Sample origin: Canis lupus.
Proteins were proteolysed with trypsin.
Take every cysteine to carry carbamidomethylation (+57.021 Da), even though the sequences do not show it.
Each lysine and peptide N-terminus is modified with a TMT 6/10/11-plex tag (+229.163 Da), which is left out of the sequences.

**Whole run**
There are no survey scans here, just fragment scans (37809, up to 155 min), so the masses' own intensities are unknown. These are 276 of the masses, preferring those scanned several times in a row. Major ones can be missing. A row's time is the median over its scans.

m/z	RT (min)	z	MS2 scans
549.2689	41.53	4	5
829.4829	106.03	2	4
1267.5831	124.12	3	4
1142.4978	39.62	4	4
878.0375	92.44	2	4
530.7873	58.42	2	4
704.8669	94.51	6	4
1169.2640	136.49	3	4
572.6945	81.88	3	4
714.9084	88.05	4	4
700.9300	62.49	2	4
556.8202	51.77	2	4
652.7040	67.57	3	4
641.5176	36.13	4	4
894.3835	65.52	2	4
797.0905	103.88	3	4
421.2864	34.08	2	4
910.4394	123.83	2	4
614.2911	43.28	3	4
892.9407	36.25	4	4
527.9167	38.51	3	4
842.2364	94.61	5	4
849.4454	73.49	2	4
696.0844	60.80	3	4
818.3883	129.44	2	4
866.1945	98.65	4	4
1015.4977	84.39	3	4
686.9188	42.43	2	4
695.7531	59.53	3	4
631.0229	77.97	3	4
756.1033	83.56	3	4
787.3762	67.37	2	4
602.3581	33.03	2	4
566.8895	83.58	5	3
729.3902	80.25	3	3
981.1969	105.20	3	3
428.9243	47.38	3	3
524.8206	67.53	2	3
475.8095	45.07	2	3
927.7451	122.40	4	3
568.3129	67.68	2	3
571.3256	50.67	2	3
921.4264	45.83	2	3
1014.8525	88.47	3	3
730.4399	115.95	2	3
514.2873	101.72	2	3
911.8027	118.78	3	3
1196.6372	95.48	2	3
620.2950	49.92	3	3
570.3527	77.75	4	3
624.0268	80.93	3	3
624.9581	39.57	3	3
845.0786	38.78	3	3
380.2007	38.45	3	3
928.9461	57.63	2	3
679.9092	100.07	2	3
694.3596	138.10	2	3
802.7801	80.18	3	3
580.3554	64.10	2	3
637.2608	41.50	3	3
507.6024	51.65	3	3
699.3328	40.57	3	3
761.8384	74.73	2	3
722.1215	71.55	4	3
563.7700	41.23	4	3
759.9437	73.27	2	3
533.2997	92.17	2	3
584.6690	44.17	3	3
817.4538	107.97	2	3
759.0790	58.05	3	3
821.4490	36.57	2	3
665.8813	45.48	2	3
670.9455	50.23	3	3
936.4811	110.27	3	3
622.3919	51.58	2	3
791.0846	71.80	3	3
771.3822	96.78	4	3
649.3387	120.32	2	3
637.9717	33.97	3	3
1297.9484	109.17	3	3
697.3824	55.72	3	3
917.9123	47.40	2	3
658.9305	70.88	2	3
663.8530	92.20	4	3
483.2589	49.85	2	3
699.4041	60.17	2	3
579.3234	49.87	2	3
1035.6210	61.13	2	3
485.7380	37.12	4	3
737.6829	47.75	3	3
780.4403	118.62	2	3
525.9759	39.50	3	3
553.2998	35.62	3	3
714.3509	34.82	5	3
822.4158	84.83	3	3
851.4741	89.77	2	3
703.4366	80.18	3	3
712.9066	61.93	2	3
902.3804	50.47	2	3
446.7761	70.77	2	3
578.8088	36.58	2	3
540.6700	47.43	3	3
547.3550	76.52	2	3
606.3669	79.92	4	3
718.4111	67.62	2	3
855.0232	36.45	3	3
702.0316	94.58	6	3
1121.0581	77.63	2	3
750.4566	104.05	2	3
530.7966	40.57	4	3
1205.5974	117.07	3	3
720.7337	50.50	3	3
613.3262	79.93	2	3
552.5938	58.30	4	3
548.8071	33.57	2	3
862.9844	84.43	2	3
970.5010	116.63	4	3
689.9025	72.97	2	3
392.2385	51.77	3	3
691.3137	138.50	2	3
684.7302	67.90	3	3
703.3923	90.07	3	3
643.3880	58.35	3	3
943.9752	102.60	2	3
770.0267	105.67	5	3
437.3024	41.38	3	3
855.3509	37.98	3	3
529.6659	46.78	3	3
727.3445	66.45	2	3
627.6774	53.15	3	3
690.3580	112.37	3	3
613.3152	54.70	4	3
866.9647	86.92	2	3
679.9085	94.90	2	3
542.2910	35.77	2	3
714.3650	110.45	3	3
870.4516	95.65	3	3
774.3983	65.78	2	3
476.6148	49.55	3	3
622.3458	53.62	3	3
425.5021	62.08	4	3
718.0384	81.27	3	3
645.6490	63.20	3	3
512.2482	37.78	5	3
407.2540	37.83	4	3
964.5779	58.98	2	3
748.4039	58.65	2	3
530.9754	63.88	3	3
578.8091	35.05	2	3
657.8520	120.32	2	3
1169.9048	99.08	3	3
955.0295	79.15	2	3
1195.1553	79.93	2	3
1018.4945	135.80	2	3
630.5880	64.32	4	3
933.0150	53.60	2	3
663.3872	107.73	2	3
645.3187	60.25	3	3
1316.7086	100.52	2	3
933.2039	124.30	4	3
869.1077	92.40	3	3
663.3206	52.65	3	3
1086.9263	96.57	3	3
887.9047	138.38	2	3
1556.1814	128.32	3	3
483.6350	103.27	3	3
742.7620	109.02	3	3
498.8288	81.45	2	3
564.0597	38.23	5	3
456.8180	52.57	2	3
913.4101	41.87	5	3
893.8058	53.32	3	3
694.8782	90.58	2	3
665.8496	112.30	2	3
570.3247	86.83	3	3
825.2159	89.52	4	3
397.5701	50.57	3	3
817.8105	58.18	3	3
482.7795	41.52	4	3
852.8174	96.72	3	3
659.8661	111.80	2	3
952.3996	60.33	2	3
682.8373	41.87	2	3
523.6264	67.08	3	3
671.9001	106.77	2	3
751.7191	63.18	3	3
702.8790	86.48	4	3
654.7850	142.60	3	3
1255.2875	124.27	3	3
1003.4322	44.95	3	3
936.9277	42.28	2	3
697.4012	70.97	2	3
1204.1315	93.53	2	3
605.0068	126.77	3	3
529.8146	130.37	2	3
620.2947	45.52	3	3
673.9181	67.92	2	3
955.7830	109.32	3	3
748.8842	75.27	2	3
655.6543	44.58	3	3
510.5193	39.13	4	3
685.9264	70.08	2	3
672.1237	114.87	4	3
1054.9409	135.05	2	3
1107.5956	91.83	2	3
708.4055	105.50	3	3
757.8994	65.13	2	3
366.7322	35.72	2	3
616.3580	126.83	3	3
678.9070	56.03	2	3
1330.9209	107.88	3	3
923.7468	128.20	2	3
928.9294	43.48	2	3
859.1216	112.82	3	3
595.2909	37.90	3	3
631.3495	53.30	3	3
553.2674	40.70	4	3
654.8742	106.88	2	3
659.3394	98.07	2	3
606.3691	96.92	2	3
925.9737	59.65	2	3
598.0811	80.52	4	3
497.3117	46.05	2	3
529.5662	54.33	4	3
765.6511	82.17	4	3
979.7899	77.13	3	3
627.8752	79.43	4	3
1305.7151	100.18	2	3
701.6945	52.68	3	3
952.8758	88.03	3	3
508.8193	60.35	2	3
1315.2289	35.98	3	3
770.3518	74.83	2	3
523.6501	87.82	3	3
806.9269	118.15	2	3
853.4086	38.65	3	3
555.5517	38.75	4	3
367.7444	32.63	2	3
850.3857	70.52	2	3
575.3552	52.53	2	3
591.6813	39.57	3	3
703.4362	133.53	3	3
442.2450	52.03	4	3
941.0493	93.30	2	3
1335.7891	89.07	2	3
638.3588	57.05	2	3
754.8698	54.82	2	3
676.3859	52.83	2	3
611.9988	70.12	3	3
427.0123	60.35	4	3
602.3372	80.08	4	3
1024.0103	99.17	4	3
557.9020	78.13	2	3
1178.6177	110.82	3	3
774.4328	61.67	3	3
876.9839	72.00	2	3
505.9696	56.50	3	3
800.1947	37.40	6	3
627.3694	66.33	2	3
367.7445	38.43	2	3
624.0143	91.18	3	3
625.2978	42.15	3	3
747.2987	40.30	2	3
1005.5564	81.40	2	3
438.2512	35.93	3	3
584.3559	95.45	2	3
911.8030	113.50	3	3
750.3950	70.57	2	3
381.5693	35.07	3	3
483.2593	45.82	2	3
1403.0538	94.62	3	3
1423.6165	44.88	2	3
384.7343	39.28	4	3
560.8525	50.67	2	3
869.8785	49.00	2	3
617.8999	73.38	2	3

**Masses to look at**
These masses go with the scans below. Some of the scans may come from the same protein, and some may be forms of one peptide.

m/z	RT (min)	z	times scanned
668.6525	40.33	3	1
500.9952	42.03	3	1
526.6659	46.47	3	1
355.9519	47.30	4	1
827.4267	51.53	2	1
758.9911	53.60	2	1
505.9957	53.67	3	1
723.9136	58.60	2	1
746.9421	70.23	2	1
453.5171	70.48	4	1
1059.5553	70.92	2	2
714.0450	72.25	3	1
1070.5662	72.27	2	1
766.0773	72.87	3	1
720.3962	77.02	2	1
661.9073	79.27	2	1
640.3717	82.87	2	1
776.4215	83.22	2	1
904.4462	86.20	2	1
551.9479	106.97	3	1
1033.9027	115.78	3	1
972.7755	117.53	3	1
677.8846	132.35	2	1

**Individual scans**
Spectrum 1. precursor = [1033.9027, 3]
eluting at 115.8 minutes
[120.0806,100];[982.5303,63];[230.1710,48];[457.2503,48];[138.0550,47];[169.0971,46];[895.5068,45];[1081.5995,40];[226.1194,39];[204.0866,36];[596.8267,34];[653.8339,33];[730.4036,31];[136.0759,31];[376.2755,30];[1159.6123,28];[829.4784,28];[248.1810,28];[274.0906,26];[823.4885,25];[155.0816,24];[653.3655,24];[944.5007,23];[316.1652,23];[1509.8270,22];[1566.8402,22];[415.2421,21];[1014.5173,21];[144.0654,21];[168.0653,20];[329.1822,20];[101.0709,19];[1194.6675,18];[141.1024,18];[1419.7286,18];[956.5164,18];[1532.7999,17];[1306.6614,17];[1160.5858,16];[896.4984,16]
Call: VTWNVDSQFLLGPAFLVSPVLEPNAR via the M+1 peak 99%
Peak labels: 101.0709 imm(Q), 120.0806 imm(F), 141.1024 int. PA-CO, 155.0816 int. GP, 169.0971 int. PA, 226.1194 int. GPA, 230.1710 tag ion, 316.1652 int. PAF, 457.2503 y4, 730.4036 b4, 829.4784 b5, 895.5068 y8, 944.5007 b6, 982.5303 y9, 1014.5173 b7-NH3, 1081.5995 y10, 1159.6123 b8, 1194.6675 y11, 1306.6614 b9, 1419.7286 b10, 1509.8270 y14, 1566.8402 y15

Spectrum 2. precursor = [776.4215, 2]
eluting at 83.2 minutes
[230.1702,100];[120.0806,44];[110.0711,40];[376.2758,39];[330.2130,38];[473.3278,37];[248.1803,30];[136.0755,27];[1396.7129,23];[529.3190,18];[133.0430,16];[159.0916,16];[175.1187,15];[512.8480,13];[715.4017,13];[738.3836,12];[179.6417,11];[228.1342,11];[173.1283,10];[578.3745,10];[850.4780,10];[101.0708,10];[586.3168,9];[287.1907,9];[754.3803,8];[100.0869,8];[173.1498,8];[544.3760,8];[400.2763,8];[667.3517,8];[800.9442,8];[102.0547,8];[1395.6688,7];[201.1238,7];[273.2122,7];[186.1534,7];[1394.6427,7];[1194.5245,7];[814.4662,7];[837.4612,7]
Call: GLEWVARIYES 85%
Peak labels: 102.0547 imm(E), 136.0755 imm(Y), 159.0916 imm(W), 230.1702 tag ion, 287.1907 b1, 400.2763 b2, 529.3190 b3, 667.3517 y5, 715.4017 b4, 738.3836 y6, 814.4662 b5, 837.4612 y7

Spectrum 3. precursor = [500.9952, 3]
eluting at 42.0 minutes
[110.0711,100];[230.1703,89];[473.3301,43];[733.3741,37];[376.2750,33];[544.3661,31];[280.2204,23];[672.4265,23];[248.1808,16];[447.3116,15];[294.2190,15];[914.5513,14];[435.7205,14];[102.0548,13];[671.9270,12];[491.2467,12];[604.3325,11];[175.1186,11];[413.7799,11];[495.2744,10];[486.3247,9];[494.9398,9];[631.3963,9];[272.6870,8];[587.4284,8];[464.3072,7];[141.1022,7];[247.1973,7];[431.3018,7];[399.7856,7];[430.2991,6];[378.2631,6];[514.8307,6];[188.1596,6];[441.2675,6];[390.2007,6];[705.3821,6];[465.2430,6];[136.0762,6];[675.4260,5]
Call: KPAATTPK 99%
Peak labels: 230.1703 tag ion, 294.2190 b1^2, 376.2750 y1, 378.2631 b3^2, 413.7799 b4^2, 464.3072 b5^2, 473.3301 y2, 514.8307 b6^2, 587.4284 b1, 675.4260 y4, 914.5513 y7
Another precursor seems to contribute: CTLEHSPAK [z=3] - 447.3116 y2, 491.2467 b2, 544.3661 y3, 604.3325 b3, 631.3963 y4, 733.3741 b4

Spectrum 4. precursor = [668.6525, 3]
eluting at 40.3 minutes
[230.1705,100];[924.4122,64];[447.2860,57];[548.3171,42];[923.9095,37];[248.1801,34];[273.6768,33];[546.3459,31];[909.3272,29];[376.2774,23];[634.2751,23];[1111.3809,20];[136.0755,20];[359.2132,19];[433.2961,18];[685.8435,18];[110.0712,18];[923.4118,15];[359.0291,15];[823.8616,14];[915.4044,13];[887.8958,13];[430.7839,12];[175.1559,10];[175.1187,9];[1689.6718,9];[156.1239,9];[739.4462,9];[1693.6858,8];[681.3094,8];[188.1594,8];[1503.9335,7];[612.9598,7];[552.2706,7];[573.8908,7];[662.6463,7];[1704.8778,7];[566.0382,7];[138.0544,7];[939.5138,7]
Call: ECDCDSDCKK 70%
Peak labels: 230.1705 tag ion, 359.2132 b1, 376.2774 y1, 447.2860 y3^2, 548.3171 y5^2, 634.2751 b3, 662.6463 precursor-H2O^3, 685.8435 y7^2, 909.3272 b5, 1111.3809 b7

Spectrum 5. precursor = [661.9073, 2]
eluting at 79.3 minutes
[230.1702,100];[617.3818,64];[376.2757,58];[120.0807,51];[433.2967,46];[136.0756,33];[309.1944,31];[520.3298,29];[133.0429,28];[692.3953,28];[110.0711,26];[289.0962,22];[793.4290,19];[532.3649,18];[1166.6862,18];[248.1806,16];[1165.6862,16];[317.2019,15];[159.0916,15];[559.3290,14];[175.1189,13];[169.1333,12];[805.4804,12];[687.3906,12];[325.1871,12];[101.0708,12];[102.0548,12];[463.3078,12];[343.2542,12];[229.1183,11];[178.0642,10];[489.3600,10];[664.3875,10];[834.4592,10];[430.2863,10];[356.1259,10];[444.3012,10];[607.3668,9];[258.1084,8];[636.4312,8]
Call: SLEQFLK 99%
Peak labels: 101.0708 imm(Q), 102.0548 imm(E), 120.0807 imm(F), 230.1702 tag ion, 317.2019 b1, 376.2757 y1, 430.2863 b2, 489.3600 y2, 559.3290 b3, 636.4312 y3, 687.3906 b4, 834.4592 b5

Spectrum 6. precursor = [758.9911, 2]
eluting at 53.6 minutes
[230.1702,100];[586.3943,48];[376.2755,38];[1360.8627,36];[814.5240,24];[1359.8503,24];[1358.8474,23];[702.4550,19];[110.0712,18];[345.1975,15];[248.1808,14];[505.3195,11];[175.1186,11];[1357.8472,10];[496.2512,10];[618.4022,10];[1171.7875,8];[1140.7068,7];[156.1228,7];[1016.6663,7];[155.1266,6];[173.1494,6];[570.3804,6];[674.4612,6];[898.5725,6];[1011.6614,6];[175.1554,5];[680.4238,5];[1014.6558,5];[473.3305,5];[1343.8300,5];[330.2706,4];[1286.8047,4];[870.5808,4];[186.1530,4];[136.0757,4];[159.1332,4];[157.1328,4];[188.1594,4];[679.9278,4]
Call: DKLVPEK via the M+1 peak 45%; DPIVKEK via the M+1 peak 30%
Peak labels (best match): 230.1702 tag ion, 345.1975 b1, 376.2755 y1, 505.3195 y2, 586.3943 y6^2, 674.4612 a2, 702.4550 b2, 814.5240 y5, 1011.6614 b5, 1140.7068 b6, 1171.7875 y6

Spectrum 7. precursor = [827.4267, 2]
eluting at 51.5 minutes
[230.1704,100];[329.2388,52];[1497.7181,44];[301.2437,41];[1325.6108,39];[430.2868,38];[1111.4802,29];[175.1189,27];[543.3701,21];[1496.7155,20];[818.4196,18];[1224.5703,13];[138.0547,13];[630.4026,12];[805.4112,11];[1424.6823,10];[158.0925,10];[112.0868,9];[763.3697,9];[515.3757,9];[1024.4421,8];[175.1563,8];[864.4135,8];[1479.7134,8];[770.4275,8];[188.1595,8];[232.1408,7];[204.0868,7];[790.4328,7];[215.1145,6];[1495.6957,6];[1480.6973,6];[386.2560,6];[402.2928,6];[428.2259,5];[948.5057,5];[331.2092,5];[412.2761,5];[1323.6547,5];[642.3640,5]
Call: VTISCTGSSSNVGR 99%
Peak labels: 112.0868 imm(R-NH3), 158.0925 y1-NH3, 175.1189 y1, 215.1145 y2-NH3, 230.1704 tag ion, 232.1408 y2, 301.2437 a1, 329.2388 b1, 331.2092 y3, 402.2928 a2, 412.2761 b2-H2O, 428.2259 y4-NH3, 430.2868 b2, 515.3757 a3, 543.3701 b3, 630.4026 b4, 763.3697 y8, 790.4328 b5, 818.4196 precursor-H2O^2, 864.4135 y9, 948.5057 b7, 1024.4421 y10, 1111.4802 y11, 1224.5703 y12, 1325.6108 y13

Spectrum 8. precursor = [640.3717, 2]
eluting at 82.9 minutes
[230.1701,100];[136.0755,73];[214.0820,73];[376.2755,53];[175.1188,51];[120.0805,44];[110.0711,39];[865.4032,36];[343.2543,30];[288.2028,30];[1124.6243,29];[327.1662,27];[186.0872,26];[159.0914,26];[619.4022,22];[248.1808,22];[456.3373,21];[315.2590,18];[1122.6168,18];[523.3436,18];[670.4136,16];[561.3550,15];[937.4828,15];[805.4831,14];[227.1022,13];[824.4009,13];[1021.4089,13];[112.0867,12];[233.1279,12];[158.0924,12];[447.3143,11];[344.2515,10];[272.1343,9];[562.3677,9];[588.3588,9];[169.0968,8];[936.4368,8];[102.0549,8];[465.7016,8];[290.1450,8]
Call: unidentified

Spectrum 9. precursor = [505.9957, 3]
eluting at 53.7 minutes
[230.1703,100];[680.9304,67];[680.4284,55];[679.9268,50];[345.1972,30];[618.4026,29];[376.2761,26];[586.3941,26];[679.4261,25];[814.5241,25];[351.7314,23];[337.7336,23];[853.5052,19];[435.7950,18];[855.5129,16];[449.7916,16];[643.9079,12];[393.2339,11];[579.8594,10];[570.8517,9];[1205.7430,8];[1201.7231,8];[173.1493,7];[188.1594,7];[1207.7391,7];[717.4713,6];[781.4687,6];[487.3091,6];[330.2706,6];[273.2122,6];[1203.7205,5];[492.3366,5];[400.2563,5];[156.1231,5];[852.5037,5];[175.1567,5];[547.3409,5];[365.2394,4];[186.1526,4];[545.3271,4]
Call: DKLVPEK 25%
Peak labels: 230.1703 tag ion, 345.1972 b1, 351.7314 b2^2, 376.2761 y1, 487.3091 y2-H2O, 570.8517 b6^2, 586.3941 y6^2, 814.5241 y5

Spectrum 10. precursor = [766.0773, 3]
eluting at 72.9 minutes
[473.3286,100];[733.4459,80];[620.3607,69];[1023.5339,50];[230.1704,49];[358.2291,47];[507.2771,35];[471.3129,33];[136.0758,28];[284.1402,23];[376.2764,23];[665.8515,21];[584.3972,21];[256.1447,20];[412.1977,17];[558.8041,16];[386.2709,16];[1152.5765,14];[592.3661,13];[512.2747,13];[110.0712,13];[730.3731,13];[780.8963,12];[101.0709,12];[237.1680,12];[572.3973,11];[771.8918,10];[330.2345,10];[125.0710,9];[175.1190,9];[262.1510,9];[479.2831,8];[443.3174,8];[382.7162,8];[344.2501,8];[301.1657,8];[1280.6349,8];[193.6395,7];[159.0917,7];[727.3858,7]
Call: GGYILPWQEPAQNTHLSR 90%
Peak labels: 101.0709 imm(Q), 110.0712 imm(H), 136.0758 imm(Y), 159.0917 imm(W), 175.1190 y1, 230.1704 tag ion, 262.1510 y2, 412.1977 int. PWQ, 479.2831 a3, 507.2771 b3, 512.2747 y9^2, 592.3661 a4, 620.3607 b4, 727.3858 y6, 733.4459 b5, 1023.5339 y9, 1152.5765 y10, 1280.6349 y11

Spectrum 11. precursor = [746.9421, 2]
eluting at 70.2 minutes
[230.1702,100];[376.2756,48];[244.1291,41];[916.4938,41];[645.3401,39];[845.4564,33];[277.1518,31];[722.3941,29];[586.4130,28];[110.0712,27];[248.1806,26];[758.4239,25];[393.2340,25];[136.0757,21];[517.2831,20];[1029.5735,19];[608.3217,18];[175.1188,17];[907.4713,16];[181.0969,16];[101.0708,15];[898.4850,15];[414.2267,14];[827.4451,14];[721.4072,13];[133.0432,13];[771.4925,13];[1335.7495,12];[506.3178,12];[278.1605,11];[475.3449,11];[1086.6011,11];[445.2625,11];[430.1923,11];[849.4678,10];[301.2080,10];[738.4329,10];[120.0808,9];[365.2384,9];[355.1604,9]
Call: YITDANPLK 99%
Peak labels: 136.0757 imm(Y), 230.1702 tag ion, 365.2384 a1, 376.2756 y1, 393.2340 b1, 506.3178 b2, 586.4130 y3, 722.3941 b4, 738.4329 precursor-NH3^2, 771.4925 y5, 907.4713 b6

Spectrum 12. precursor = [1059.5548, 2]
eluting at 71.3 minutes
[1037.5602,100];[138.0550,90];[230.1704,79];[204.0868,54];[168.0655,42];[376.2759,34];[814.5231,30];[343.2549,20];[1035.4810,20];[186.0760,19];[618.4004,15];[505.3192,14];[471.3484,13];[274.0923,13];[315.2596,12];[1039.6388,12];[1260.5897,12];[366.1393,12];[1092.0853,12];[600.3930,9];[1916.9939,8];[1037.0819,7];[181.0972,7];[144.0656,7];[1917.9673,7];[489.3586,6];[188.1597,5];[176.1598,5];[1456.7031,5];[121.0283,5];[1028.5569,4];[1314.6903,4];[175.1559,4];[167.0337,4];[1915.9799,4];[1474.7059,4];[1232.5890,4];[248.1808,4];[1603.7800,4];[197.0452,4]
Call: no confident match

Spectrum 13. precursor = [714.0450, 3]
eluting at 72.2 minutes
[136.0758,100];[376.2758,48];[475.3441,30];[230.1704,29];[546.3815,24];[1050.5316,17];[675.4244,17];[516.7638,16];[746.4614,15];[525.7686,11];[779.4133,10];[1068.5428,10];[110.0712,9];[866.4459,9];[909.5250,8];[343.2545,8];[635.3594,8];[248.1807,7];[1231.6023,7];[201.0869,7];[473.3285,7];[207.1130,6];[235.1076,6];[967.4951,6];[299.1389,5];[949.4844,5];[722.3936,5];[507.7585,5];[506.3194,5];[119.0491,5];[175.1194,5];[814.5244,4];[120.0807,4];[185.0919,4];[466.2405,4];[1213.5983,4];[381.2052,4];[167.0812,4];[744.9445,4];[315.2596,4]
Call: IYESGSTTYYAEAVK 99%
Peak labels: 136.0758 imm(Y), 201.0869 int. AE, 207.1130 int. YA-CO, 230.1704 tag ion, 235.1076 int. YA, 315.2596 a1, 343.2545 b1, 376.2758 y1, 475.3441 y2, 506.3194 b2, 546.3815 y3, 635.3594 b3, 675.4244 y4, 722.3936 b4, 746.4614 y5, 779.4133 b5, 866.4459 b6, 909.5250 y6, 949.4844 b7-H2O, 967.4951 b7, 1050.5316 b8-H2O, 1068.5428 b8, 1213.5983 b9-H2O, 1231.6023 b9

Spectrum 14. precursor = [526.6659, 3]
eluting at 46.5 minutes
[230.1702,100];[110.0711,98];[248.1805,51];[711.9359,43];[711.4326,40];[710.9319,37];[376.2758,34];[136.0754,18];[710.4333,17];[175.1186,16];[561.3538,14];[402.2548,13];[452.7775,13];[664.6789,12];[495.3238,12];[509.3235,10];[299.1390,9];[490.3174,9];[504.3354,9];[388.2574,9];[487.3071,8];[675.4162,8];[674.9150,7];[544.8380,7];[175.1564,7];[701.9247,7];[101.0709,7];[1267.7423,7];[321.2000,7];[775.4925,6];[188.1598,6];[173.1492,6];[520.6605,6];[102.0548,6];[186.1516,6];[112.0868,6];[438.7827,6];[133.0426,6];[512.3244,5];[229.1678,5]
Call: SKETLANK 99%
Peak labels: 102.0548 imm(E), 230.1702 tag ion, 376.2758 y1, 402.2548 b3^2, 452.7775 b4^2, 490.3174 y2, 509.3235 b5^2, 520.6605 precursor-H2O^3, 544.8380 b6^2, 561.3538 y3, 775.4925 y5

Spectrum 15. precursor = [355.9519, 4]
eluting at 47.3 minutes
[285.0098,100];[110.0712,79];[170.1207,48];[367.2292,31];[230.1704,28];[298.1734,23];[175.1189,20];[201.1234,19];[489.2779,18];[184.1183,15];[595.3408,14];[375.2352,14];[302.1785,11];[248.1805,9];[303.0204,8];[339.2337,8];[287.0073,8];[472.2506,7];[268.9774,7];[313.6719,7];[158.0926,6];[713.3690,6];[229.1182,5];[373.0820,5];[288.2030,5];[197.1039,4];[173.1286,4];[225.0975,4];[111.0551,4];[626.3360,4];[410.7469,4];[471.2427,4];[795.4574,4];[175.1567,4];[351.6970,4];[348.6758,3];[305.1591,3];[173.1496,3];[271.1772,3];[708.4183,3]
Call: HLDLSHNSLR 99%
Peak labels: 110.0712 imm(H), 158.0926 y1-NH3, 173.1286 int. LS-CO, 175.1189 y1, 184.1183 b1^2, 197.1039 int. SH-CO, 201.1234 int. LS, 225.0975 int. SH, 229.1182 int. LD, 230.1704 tag ion, 271.1772 y2-NH3, 288.2030 y2, 298.1734 b3^2, 305.1591 y5-NH3^2, 313.6719 y5^2, 339.2337 a1, 348.6758 y6-NH3^2, 351.6970 precursor-NH3^4, 367.2292 b1, 375.2352 y3, 471.2427 y8^2, 472.2506 y4-NH3, 489.2779 y4, 595.3408 b3, 626.3360 y5, 708.4183 b4, 713.3690 y6, 795.4574 b5

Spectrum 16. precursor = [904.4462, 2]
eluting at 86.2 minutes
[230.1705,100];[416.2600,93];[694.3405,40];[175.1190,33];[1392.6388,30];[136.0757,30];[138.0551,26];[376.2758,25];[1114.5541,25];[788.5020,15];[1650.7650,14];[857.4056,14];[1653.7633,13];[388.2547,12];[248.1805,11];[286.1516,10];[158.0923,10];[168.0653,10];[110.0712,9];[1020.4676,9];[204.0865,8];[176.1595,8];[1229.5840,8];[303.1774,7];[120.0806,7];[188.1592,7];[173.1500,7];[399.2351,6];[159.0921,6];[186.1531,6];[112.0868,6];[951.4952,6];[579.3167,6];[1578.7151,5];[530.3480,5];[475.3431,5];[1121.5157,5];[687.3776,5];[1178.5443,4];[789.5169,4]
Call: WYDYYTGVDIGAR 99%
Peak labels: 112.0868 imm(R-NH3), 136.0757 imm(Y), 158.0923 y1-NH3, 159.0921 imm(W), 175.1190 y1, 230.1705 tag ion, 286.1516 y3-NH3, 303.1774 y3, 388.2547 a1, 399.2351 y4-NH3, 416.2600 y4, 579.3167 b2, 687.3776 y7, 694.3405 b3, 857.4056 b4, 951.4952 y9, 1020.4676 b5, 1114.5541 y10, 1121.5157 b6, 1178.5443 b7, 1229.5840 y11, 1392.6388 b9

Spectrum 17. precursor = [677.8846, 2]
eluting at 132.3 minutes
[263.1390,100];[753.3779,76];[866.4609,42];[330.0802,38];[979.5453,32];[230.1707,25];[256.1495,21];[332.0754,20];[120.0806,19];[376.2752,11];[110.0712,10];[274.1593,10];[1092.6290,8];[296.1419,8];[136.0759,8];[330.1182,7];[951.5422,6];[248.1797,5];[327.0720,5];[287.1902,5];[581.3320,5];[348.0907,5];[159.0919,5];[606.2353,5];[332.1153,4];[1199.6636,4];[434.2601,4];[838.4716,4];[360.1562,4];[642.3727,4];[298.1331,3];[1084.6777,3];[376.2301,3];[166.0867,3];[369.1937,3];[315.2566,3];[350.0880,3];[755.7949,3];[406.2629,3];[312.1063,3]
Call: GFFGDLLLPF 99%
Peak labels: 120.0806 imm(F), 166.0867 y1, 230.1707 tag ion, 263.1390 y2, 287.1902 b1, 406.2629 a2, 434.2601 b2, 581.3320 b3, 753.3779 b5, 838.4716 a6, 866.4609 b6, 979.5453 b7, 1092.6290 b8

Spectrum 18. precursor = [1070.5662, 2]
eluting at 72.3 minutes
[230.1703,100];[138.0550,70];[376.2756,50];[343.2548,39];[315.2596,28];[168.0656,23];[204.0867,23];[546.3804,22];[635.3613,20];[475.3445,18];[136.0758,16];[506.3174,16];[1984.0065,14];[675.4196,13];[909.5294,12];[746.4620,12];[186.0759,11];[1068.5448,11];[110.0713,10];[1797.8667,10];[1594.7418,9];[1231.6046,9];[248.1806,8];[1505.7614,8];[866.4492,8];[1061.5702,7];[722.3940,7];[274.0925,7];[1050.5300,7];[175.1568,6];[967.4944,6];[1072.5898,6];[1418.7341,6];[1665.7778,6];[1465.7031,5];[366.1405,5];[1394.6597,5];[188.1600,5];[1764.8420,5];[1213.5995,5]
Same neutral mass as scan 13, in a different charge state and at about the same time. Recurring here: scan 13's b8, b9, y1, y2, y3, y4, y5 and y6.
Call: IYESGSTTYYAEAVK 99%
Peak labels: 136.0758 imm(Y), 230.1703 tag ion, 315.2596 a1, 343.2548 b1, 376.2756 y1, 475.3445 y2, 506.3174 b2, 546.3804 y3, 635.3613 b3, 675.4196 y4, 722.3940 b4, 746.4620 y5, 866.4492 b6, 909.5294 y6, 967.4944 b7, 1050.5300 b8-H2O, 1061.5702 precursor-H2O^2, 1068.5448 b8, 1072.5898 y7, 1213.5995 b9-H2O, 1231.6046 b9, 1394.6597 b10, 1418.7341 y11, 1465.7031 b11, 1505.7614 y12, 1594.7418 b12, 1665.7778 b13, 1764.8420 b14, 1797.8667 y14

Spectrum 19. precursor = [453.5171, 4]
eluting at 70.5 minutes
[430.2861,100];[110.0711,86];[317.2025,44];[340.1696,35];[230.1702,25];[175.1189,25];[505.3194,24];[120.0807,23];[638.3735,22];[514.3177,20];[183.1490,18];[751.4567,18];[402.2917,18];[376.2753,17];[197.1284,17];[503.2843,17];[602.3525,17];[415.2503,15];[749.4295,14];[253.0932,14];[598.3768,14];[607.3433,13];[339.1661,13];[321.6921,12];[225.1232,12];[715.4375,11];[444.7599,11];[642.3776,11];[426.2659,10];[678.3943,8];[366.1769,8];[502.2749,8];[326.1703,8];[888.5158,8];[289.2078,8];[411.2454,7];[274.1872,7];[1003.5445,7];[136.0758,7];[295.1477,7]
Call: SLPAPLDHINLHVR 99%
Peak labels: 110.0711 imm(H), 175.1189 y1, 230.1702 tag ion, 253.0932 int. DH, 274.1872 y2, 289.2078 a1, 317.2025 b1, 326.1703 int. PLD, 366.1769 int. LDH, 402.2917 a2, 411.2454 y3, 430.2861 b2, 444.7599 y7^2, 502.2749 y8^2, 598.3768 b4, 607.3433 y10^2, 638.3735 y5, 751.4567 y6, 888.5158 y7, 1003.5445 y8

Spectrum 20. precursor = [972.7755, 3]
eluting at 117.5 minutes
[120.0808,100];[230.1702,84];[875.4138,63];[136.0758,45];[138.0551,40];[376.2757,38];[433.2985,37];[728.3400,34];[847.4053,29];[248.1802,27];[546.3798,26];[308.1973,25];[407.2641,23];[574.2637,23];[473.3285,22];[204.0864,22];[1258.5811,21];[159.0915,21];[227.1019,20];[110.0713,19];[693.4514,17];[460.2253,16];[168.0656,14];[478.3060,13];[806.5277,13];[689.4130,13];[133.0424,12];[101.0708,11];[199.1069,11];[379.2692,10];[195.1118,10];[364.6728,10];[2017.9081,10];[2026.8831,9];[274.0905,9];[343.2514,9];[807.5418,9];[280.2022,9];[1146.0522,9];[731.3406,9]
Call: not identified

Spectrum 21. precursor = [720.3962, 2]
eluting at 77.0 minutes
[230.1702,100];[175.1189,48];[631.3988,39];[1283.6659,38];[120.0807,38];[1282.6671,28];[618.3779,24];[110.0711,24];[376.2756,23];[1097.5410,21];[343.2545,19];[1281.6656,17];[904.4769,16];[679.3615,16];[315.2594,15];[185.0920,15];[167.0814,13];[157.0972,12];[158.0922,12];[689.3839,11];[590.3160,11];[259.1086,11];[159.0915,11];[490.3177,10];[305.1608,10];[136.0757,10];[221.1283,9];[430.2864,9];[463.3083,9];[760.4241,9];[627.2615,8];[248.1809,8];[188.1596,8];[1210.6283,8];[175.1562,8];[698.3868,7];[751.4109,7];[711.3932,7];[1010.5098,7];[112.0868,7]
Call: LSCVASGLTFR 75%
Peak labels: 112.0868 imm(R-NH3), 120.0807 imm(F), 158.0922 y1-NH3, 175.1189 y1, 230.1702 tag ion, 305.1608 y2-NH3, 315.2594 a1, 343.2545 b1, 430.2864 b2, 590.3160 b3, 689.3839 b4, 711.3932 precursor-H2O^2, 751.4109 y7, 760.4241 b5, 904.4769 b7, 1010.5098 y9, 1097.5410 y10

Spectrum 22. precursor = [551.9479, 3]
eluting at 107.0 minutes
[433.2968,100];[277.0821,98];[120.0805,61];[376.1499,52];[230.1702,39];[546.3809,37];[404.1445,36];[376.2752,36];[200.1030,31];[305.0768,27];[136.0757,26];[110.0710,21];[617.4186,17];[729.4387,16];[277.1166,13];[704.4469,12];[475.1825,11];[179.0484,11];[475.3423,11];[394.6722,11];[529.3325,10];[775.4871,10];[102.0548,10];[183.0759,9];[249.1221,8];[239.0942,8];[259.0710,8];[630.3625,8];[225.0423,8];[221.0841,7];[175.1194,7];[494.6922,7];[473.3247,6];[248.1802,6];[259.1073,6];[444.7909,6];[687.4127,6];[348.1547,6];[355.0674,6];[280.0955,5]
Call: no reliable match

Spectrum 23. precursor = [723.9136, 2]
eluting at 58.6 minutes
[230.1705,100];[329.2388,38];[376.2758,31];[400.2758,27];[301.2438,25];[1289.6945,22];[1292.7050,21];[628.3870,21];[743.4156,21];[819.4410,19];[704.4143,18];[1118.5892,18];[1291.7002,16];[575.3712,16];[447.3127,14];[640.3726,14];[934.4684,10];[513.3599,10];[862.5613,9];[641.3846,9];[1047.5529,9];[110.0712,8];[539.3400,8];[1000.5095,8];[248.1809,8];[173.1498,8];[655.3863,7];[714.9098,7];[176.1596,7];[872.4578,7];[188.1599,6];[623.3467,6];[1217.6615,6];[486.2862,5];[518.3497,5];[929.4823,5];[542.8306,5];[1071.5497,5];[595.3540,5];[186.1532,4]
Call: VALDDEGAAK 99%
Peak labels: 230.1705 tag ion, 301.2438 a1, 329.2388 b1, 376.2758 y1, 400.2758 b2, 447.3127 y2, 513.3599 b3, 518.3497 y3, 575.3712 y4, 628.3870 b4, 704.4143 y5, 714.9098 precursor-H2O^2, 743.4156 b5, 819.4410 y6, 872.4578 b6, 929.4823 b7, 934.4684 y7, 1000.5095 b8, 1047.5529 y8, 1071.5497 b9, 1118.5892 y9

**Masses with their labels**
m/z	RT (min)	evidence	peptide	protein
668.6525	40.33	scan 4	ECDCDSDCKK (uncertain)	SMB domain-containing protein (A0A8C0LTI0), if the peptide is right
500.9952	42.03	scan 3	KPAATTPK	SMB domain-containing protein (A0A8C0LTI0)
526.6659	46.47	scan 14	SKETLANK	SMB domain-containing protein (A0A8C0LTI0)
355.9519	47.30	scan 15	HLDLSHNSLR	CD14
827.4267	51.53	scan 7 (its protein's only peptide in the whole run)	VTISCTGSSSNVGR	Ig-like domain-containing protein (A0A8I3S6P2) (rests on one peptide)
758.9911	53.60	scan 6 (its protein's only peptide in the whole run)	DKLVPEK via the M+1 peak (only a guess)	KAT2A, if the peptide is right (rests on one peptide)
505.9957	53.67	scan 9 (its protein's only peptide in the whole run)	DKLVPEK (only a guess)	KAT2A, if the peptide is right (rests on one peptide)
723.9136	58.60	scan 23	VALDDEGAAK	P-type domain-containing protein (A0A8C0QNL5)
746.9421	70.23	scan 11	YITDANPLK	P-type domain-containing protein (A0A8C0QNL5)
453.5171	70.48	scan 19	SLPAPLDHINLHVR	P-type domain-containing protein (A0A8C0QNL5)
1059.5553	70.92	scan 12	no label	-
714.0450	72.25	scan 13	IYESGSTTYYAEAVK	Ig-like domain-containing protein (A0A8C0RBT8)
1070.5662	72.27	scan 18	IYESGSTTYYAEAVK	Ig-like domain-containing protein (A0A8C0RBT8)
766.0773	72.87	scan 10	GGYILPWQEPAQNTHLSR	P-type domain-containing protein (A0A8C0QNL5)
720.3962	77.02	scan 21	LSCVASGLTFR (uncertain)	-
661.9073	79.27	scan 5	SLEQFLK	CD14
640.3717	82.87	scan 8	no label	-
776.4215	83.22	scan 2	GLEWVARIYES	Ig-like domain-containing protein (A0A8C0RBT8)
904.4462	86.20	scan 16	WYDYYTGVDIGAR	P-type domain-containing protein (A0A8C0QNL5)
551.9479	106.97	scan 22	no label	-
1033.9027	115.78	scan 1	VTWNVDSQFLLGPAFLVSPVLEPNAR via the M+1 peak	P-type domain-containing protein (A0A8C0QNL5)
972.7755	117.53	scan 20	no label	-
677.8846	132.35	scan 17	GFFGDLLLPF	GP1BA

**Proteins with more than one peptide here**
- Scans 1, 10, 11, 16, 19 and 23: 6 peptides of P-type domain-containing protein (A0A8C0QNL5). These scans cover residues 1620-1645, 1656-1668, 1673-1704, 1712-1721 and 1761-1769 of its 1831 residues.
- Scans 2, 13 and 18: 2 peptides of Ig-like domain-containing protein (A0A8C0RBT8). These scans cover residues 44-65 of its 104 residues.
- Scans 3 and 14: 2 peptides of SMB domain-containing protein (A0A8C0LTI0). These scans cover residues 285-292 and 716-723 of its 1449 residues. Scan 4 may belong here too.
- Scans 5 and 15: 2 peptides of Monocyte differentiation antigen CD14 (CD14, A0A8C0RD82). These scans cover residues 66-72 and 252-261 of its 373 residues.